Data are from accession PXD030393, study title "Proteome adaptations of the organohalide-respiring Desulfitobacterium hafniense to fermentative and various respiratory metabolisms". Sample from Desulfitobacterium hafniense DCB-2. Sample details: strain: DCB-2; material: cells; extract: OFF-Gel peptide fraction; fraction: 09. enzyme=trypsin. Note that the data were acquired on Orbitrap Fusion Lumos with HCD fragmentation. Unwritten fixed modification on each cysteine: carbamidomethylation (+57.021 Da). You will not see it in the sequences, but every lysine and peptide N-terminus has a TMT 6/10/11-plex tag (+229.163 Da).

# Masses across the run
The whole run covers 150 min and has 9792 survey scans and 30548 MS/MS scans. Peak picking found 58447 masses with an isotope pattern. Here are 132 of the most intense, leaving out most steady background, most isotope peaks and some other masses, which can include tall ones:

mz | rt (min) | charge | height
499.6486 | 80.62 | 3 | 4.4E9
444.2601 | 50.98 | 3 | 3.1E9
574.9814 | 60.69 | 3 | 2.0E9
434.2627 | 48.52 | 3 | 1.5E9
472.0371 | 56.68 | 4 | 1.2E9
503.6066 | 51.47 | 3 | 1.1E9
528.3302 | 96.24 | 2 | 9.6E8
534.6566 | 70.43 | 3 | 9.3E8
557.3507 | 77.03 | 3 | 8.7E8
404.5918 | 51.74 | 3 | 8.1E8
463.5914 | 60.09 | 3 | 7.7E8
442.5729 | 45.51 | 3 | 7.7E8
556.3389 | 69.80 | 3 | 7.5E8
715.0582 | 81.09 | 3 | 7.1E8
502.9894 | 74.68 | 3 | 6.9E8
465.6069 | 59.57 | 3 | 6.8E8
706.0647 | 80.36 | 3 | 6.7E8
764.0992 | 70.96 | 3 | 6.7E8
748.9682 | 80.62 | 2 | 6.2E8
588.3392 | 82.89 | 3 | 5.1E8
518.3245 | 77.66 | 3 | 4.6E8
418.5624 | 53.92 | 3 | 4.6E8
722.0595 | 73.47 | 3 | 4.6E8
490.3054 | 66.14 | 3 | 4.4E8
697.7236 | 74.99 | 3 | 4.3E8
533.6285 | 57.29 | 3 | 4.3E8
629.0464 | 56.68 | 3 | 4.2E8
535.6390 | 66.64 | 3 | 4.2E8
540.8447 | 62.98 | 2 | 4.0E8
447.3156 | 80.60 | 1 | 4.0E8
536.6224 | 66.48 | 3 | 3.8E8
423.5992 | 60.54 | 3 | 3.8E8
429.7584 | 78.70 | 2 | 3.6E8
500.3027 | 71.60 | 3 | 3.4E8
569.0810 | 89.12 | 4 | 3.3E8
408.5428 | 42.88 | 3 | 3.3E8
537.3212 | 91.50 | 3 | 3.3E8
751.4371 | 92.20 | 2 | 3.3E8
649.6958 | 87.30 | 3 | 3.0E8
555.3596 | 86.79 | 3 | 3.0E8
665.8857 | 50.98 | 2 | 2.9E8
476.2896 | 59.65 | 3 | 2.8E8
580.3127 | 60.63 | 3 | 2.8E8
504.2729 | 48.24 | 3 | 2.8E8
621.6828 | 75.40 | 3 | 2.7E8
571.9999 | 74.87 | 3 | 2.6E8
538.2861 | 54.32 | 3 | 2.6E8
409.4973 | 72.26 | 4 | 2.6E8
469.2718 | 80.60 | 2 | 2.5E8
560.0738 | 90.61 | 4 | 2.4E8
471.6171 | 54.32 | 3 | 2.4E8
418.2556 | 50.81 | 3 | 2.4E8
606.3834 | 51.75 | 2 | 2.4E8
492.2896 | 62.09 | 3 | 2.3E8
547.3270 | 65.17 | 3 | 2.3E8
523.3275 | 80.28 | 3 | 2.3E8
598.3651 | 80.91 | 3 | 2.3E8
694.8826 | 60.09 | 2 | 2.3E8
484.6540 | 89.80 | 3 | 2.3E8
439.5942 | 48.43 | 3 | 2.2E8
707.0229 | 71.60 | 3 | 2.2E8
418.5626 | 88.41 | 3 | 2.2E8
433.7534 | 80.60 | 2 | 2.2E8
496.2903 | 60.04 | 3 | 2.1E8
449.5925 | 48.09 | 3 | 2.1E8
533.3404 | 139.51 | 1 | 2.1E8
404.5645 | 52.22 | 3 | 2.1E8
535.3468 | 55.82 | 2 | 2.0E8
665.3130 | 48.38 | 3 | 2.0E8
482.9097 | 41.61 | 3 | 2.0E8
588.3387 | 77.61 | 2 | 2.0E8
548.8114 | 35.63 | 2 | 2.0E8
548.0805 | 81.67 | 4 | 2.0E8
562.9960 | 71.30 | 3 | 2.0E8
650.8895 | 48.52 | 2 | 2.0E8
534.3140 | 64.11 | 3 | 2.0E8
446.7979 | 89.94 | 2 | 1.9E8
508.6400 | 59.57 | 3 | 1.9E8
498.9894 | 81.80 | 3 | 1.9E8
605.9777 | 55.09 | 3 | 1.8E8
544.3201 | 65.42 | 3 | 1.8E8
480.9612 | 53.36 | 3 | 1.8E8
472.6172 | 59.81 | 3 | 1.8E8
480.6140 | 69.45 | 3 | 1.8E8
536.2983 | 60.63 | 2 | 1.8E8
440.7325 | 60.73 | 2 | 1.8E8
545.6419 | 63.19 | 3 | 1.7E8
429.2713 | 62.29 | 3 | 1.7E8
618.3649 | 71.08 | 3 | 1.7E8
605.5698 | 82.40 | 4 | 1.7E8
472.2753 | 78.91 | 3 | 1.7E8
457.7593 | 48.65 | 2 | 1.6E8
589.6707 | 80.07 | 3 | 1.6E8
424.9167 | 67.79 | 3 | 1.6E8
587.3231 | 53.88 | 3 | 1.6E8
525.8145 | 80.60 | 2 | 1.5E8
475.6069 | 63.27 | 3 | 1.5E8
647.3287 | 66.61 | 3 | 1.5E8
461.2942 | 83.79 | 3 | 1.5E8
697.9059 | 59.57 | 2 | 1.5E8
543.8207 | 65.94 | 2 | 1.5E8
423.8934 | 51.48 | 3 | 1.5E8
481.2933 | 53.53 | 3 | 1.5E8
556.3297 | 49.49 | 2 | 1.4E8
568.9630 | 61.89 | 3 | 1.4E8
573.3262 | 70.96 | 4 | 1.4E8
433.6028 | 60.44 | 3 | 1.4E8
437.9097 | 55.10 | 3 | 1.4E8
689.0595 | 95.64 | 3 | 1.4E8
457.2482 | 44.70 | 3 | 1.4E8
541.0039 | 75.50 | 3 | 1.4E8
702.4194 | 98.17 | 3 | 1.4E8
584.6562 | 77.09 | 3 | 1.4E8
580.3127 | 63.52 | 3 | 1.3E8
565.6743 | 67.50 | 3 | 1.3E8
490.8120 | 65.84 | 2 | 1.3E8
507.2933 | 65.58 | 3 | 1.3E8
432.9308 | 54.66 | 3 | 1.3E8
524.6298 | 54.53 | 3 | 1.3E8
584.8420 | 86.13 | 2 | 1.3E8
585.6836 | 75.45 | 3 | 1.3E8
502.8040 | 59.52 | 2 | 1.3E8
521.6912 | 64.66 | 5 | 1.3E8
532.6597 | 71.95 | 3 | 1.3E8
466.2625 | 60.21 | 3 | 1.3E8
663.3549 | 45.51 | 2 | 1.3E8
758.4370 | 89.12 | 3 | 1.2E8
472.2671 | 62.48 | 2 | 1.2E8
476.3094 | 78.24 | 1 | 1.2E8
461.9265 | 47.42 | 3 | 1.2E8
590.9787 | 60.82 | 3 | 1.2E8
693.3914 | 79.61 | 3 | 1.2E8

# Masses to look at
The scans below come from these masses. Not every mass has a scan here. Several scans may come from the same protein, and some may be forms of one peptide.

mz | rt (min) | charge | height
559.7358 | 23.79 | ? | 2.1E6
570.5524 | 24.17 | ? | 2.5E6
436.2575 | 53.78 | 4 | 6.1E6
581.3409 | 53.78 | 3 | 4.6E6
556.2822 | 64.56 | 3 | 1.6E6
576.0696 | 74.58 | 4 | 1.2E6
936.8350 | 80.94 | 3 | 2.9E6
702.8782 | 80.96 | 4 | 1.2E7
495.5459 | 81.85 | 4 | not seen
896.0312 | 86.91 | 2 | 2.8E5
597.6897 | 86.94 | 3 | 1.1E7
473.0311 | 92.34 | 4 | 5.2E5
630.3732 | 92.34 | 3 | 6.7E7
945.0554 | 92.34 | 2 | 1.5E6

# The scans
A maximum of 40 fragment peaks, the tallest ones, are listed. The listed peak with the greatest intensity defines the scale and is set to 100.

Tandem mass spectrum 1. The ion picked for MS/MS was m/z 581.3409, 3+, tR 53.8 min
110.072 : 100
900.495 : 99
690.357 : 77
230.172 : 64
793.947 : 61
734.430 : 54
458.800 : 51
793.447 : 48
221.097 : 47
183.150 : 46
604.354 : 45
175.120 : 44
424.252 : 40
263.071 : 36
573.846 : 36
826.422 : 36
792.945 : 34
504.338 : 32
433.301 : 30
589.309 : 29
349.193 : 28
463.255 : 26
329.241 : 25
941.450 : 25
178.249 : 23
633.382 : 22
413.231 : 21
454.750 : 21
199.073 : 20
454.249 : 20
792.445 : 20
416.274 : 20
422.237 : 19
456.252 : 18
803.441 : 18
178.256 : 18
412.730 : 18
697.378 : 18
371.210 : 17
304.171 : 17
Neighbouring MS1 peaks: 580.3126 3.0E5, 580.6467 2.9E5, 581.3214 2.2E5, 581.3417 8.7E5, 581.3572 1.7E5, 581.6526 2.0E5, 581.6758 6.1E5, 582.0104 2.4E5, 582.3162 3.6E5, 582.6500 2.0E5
Possible peptides:
1. KTIDETVHNAR	very strong
From: Cupin 2 conserved barrel domain protein (Dhaf_0788, B8FWW6)
Fragment annotation: imm H 110.072, y1 175.120, intact tag 230.172, y6++ 349.193, b4++ 458.800, b6++ 573.846, y6 697.378, y7 826.422, y8 941.450

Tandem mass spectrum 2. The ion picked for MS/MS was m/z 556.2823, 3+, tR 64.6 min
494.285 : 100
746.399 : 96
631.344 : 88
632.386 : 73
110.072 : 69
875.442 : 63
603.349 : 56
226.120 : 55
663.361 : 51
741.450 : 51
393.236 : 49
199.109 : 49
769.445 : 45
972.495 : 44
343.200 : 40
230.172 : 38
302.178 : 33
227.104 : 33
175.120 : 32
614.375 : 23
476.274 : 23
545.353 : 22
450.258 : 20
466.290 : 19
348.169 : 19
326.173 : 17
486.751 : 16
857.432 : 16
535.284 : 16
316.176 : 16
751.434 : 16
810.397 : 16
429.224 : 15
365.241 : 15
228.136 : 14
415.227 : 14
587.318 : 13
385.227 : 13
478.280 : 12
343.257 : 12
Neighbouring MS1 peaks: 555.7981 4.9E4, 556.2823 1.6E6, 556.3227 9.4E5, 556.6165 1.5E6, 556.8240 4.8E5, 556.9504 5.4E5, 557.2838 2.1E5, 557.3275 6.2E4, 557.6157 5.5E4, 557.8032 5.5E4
Possible peptides:
1. YTHPEM[+15.9949]GQLW[+3.9949]R	strong
From: Adenylosuccinate lyase (Dhaf_4928, B8G0I6)
Fragment annotation: imm H 110.072, y1 175.120, internal PE-CO 199.109, internal PE 227.104, intact tag 230.172, b3++ 316.176, y2-NH3 348.169, a1 365.241, b1 393.236, b5++ 429.224, a2 466.290, b2-H2O 476.274, y3 478.280, b2 494.285, a3 603.349, b3 631.344, y5 663.361, y6-CH4SO 746.399, y6 810.397, y7-CH4SO 875.442, y8-CH4SO 972.495

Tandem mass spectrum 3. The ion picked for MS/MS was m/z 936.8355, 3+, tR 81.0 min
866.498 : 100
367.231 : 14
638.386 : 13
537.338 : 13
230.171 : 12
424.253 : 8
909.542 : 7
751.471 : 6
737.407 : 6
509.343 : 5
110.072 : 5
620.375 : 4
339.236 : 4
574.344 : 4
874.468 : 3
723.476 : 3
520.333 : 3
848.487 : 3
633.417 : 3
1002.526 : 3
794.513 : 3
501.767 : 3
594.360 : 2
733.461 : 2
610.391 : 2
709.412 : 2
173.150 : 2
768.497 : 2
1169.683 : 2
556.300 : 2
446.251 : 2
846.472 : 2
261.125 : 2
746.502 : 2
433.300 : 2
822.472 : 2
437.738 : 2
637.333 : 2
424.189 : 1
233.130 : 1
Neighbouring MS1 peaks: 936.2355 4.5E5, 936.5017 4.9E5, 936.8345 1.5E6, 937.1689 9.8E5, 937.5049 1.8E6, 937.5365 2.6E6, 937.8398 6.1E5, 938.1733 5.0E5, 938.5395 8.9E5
Possible peptides:
1. SSIGYHQHVGNTEPYYILSGK	strong
From: Cupin 2 conserved barrel domain protein (Dhaf_0788, B8FWW6)
Fragment annotation: imm H 110.072, intact tag 230.171, y2 433.300, b6++ 437.738, b7++ 501.767, y3 520.333, b4 574.344, y4 633.417, a5 709.412, b5 737.407, y5 746.502, a6 846.472, b6 874.468, b7 1002.526, y8 1169.683

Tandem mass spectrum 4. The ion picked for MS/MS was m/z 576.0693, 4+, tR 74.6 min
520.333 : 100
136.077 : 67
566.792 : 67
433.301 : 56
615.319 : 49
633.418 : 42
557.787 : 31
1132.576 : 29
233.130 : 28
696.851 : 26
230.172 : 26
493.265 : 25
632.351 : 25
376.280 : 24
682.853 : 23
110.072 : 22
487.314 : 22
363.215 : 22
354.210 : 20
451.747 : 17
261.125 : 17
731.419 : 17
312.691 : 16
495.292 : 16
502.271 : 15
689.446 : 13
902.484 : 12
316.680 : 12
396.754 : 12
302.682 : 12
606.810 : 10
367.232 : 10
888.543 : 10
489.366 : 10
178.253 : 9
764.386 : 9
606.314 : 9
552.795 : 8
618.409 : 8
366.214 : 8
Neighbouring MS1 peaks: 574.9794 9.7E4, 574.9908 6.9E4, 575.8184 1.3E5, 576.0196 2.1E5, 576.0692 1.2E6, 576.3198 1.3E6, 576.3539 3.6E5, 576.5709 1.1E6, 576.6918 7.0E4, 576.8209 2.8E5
Relative to scan 3, the neutral mass is about 507.24 Da lighter. Recurring here: that scan's y2, y3 and y4. Moved by the same mass: that scan's b6 to 367.232 (b1 here), b7 to 495.292 (b2 here).
Possible peptides:
1. HQHVGNTEPYYILSGK	very strong
From: Cupin 2 conserved barrel domain protein (Dhaf_0788, B8FWW6)
Fragment annotation: imm H 110.072, imm Y 136.077, intact tag 230.172, internal PY-CO 233.130, internal PY 261.125, b3++ 316.680, b4++ 366.214, b1 367.232, y1 376.280, y2 433.301, b6++ 451.747, b7-H2O++ 493.265, b2 495.292, b7++ 502.271, y3 520.333, b8-H2O++ 557.787, b8++ 566.792, b9-H2O++ 606.314, b9-NH3++ 606.810, b9++ 615.319, b3 632.351, y4 633.418, b10++ 696.851, b4 731.419, b6 902.484, b8 1132.576

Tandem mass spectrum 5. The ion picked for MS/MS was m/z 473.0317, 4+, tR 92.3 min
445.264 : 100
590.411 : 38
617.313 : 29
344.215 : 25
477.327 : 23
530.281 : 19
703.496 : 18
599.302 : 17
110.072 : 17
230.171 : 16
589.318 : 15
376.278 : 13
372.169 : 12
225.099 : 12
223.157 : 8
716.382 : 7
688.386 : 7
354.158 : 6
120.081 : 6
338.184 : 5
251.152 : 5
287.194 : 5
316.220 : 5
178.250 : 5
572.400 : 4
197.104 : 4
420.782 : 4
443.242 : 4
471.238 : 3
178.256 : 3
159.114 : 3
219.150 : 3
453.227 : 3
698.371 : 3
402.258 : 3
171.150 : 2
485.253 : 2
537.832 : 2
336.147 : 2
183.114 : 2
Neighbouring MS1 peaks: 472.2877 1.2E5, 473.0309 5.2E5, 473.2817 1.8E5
Possible peptides:
1. GGEGSVVFSHILTK	very strong
From: Cupin 2 conserved barrel domain protein (Dhaf_0788, B8FWW6)
Fragment annotation: imm H 110.072, imm F 120.081, internal SH-CO 197.104, internal HI-CO 223.157, internal SH 225.099, intact tag 230.171, internal HI 251.152, b1 287.194, a2 316.220, internal SHI 338.184, b2 344.215, internal FSH-H2O 354.158, internal FSH 372.169, y1 376.278, y5++ 420.782, a3 445.264, internal VFSH 471.238, y2 477.327, internal FSHI 485.253, b4 530.281, y7++ 537.832, y3-H2O 572.400, a5 589.318, y3 590.411, b5-H2O 599.302, b5 617.313, a6 688.386, b6-H2O 698.371, y4 703.496, b6 716.382

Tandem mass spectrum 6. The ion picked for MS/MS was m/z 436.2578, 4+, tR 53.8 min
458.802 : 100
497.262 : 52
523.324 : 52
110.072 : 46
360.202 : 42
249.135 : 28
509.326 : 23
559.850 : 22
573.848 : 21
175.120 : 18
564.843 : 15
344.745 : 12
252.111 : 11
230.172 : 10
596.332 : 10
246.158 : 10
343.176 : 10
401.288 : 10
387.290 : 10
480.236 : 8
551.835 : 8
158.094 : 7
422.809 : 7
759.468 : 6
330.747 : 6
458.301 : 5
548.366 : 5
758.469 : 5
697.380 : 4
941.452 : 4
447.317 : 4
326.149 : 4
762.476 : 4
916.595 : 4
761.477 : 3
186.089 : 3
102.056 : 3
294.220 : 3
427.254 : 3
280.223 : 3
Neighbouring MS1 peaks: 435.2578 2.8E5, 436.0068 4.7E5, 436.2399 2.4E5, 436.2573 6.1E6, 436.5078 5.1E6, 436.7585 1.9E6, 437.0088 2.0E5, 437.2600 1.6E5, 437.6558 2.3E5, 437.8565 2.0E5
Same neutral mass as scan 1, at another charge and at about the same time. Recurring here: scan 1's b4++, b6++, y1, y6 and y8.
Possible peptides:
1. KTIDETVHNAR	very strong
From: Cupin 2 conserved barrel domain protein (Dhaf_0788, B8FWW6)
Fragment annotation: imm E 102.056, imm H 110.072, y1-NH3 158.094, y1 175.120, internal NA 186.089, intact tag 230.172, y2 246.158, y4++ 249.135, internal HN 252.111, b1++ 294.220, y3-NH3 343.176, b2++ 344.745, y3 360.202, b3++ 401.288, b4++ 458.802, y4-NH3 480.236, y4 497.262, b5++ 523.324, b6-H2O++ 564.843, b6++ 573.848, y5 596.332, y6 697.380, b4 916.595, y8 941.452

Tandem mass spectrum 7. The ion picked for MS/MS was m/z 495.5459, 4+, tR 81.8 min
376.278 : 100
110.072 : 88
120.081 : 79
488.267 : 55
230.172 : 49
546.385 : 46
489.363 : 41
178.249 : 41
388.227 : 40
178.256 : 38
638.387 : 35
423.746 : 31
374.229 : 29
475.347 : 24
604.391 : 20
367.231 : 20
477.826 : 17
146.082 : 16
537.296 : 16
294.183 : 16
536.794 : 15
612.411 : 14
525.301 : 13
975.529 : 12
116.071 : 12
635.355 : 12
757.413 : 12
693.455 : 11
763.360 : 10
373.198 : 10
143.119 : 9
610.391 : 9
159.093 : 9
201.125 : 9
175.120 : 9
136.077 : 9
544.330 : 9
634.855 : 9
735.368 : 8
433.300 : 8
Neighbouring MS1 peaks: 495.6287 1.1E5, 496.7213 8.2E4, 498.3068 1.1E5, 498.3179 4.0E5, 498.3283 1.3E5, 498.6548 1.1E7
Possible peptides:
1. THGIHAEPLTFGLK	very strong
From: Adenylosuccinate lyase (Dhaf_4928, B8G0I6)
Fragment annotation: imm H 110.072, imm F 120.081, intact tag 230.172, y1 376.278, b5++ 388.227, b6++ 423.746, b7++ 488.267, y2 489.363, b3 525.301, b8++ 536.794, b8++ 13C 537.296, y3 546.385, a4 610.391, b10-H2O++ 634.855, b10-H2O++ 13C 635.355, b4 638.387, y4 693.455, b7 975.529

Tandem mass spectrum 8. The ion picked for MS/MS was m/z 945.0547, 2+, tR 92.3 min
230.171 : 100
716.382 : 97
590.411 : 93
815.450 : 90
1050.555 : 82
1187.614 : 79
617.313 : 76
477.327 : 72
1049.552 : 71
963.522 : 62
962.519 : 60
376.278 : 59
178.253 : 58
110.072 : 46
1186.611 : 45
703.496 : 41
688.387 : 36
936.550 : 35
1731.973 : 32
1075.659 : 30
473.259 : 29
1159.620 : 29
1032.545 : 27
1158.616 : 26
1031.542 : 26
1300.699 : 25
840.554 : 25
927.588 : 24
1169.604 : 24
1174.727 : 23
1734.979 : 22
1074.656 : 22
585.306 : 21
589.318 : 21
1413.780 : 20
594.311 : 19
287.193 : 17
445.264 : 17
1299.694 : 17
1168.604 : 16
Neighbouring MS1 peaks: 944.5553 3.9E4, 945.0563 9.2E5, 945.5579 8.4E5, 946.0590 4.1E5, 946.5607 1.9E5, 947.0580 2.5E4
Same neutral mass as scan 5, at another charge and at about the same time. Recurring here: scan 5's b1, b5, b6, y1, y2, y3 and y4.
Possible peptides:
1. GGEGSVVFSHILTK	very strong
From: Cupin 2 conserved barrel domain protein (Dhaf_0788, B8FWW6)
Fragment annotation: imm H 110.072, intact tag 230.171, b1 287.193, y1 376.278, a3 445.264, b3 473.259, y2 477.327, a5 589.318, y3 590.411, b5 617.313, a6 688.387, y4 703.496, b6 716.382, b7 815.450, y5 840.554, y6 927.588, b8 962.519, b8 13C 963.522, b9-H2O 1031.542, b9-H2O 13C 1032.545, b9 1049.552, b9 13C 1050.555, y7 1074.656, a10 1158.616, a10 13C 1159.620, b10-H2O 1168.604, b10 1186.611, b11 1299.694, b11 13C 1300.699

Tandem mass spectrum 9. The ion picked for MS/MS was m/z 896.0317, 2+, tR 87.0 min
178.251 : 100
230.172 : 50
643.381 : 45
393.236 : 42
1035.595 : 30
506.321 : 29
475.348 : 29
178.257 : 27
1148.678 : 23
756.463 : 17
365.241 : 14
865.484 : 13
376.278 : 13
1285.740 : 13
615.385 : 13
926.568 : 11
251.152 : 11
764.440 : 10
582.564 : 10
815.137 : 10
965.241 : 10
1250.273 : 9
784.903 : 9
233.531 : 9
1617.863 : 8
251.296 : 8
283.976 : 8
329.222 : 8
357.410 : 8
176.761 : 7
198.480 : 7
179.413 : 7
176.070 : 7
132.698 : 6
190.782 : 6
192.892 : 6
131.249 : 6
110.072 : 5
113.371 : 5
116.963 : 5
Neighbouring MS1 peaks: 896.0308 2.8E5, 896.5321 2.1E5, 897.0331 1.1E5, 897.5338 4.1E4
Possible peptides:
1. YLHLGLTSSDVK	very strong
From: Adenylosuccinate lyase (Dhaf_4928, B8G0I6)
Fragment annotation: imm H 110.072, intact tag 230.172, internal LH 251.152, a1 365.241, y1 376.278, b1 393.236, y2 475.348, b2 506.321, a3 615.385, b3 643.381, b4 756.463, y5 764.440, y6 865.484, b6 926.568, y8 1035.595, y9 1148.678, y10 1285.740

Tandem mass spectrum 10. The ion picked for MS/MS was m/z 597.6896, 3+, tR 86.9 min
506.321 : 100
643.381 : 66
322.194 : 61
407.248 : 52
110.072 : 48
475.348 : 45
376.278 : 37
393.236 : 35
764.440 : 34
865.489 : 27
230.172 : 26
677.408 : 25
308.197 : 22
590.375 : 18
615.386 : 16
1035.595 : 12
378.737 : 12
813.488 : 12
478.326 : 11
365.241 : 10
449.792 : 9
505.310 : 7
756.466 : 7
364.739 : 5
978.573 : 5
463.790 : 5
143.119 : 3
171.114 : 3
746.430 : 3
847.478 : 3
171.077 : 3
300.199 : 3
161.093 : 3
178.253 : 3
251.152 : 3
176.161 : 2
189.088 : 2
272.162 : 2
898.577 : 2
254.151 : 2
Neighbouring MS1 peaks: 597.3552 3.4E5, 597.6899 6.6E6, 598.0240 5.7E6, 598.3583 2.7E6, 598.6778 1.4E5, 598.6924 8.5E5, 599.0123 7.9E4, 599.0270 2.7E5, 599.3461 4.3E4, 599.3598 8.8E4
Same neutral mass as scan 9, in a different charge state and at about the same time. The peaks in common include that scan's b2, b3, b4, y1, y2, y5, y6 and y8.
Possible peptides:
1. YLHLGLTSSDVK	very strong
From: Adenylosuccinate lyase (Dhaf_4928, B8G0I6)
Fragment annotation: imm H 110.072, internal LG-CO 143.119, internal TS-CO 161.093, internal TS-H2O 171.077, internal LG 171.114, internal TS 189.088, intact tag 230.172, internal LH 251.152, internal GLT-H2O 254.151, internal GLT 272.162, b3++ 322.194, a1 365.241, y1 376.278, b4++ 378.737, b1 393.236, b5++ 407.248, b6++ 463.790, y2 475.348, a2 478.326, b7-H2O++ 505.310, b2 506.321, y3 590.375, a3 615.386, b3 643.381, y4 677.408, y5-H2O 746.430, b4 756.466, y5 764.440, b5 813.488, y6-H2O 847.478, y6 865.489, y7 978.573, y8 1035.595

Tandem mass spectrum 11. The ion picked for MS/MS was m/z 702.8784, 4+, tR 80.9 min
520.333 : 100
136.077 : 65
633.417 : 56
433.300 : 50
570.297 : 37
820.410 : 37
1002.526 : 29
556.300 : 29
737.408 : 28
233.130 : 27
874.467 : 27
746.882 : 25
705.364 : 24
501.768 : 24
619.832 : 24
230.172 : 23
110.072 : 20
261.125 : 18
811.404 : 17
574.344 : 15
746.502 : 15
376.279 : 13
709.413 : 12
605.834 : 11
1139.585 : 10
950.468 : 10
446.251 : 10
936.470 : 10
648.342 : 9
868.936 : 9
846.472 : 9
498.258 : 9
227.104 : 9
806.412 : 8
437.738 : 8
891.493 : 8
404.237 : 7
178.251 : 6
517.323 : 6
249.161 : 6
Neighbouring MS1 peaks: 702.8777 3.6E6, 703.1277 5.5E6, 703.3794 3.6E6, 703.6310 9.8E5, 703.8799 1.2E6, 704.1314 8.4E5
The same neutral mass as scan 3, at another charge and at about the same time. Shared peaks include scan 3's b6, b6++, b7, b7++, y2, y3, y4 and y5.
Possible peptides:
1. SSIGYHQHVGNTEPYYILSGK	very strong
From: Cupin 2 conserved barrel domain protein (Dhaf_0788, B8FWW6)
Fragment annotation: imm H 110.072, imm Y 136.077, internal EP 227.104, intact tag 230.172, internal PY-CO 233.130, internal PY 261.125, y1 376.279, b2 404.237, y2 433.300, b6++ 437.738, b7++ 501.768, b3 517.323, y3 520.333, b8++ 570.297, b4 574.344, b9++ 619.832, y4 633.417, b10++ 648.342, b11++ 705.364, a5 709.413, b5 737.408, y5 746.502, b12-H2O++ 746.882, b13-H2O++ 811.404, b13++ 820.410, a6 846.472, b14++ 868.936, b6 874.467, b15++ 950.468, b7 1002.526, b8 1139.585

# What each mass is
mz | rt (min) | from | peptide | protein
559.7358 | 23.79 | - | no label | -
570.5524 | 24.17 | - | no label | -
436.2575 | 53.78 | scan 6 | KTIDETVHNAR | Cupin 2 conserved barrel domain protein (B8FWW6)
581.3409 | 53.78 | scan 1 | KTIDETVHNAR | Cupin 2 conserved barrel domain protein (B8FWW6)
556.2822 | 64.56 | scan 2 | YTHPEM[+15.9949]GQLW[+3.9949]R | Adenylosuccinate lyase (B8G0I6)
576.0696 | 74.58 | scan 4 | HQHVGNTEPYYILSGK | Cupin 2 conserved barrel domain protein (B8FWW6)
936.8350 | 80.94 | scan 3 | SSIGYHQHVGNTEPYYILSGK | Cupin 2 conserved barrel domain protein (B8FWW6)
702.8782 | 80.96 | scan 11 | SSIGYHQHVGNTEPYYILSGK | Cupin 2 conserved barrel domain protein (B8FWW6)
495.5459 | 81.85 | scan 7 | THGIHAEPLTFGLK | Adenylosuccinate lyase (B8G0I6)
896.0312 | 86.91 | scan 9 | YLHLGLTSSDVK | Adenylosuccinate lyase (B8G0I6)
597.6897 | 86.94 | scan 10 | YLHLGLTSSDVK | Adenylosuccinate lyase (B8G0I6)
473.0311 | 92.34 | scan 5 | GGEGSVVFSHILTK | Cupin 2 conserved barrel domain protein (B8FWW6)
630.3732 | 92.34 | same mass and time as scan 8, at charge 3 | GGEGSVVFSHILTK | Cupin 2 conserved barrel domain protein (B8FWW6)
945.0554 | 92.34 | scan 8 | GGEGSVVFSHILTK | Cupin 2 conserved barrel domain protein (B8FWW6)

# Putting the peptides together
- Scans 1, 3, 4, 5, 6, 8 and 11: 4 peptides of Cupin 2 conserved barrel domain protein (Dhaf_0788, B8FWW6). These scans cover residues 4-28 and 47-67 of its 114 residues.
- Scans 2, 7, 9 and 10: 3 peptides of Adenylosuccinate lyase (Dhaf_4928, B8G0I6). These scans cover residues 6-16, 88-99 and 141-154 of its 433 residues.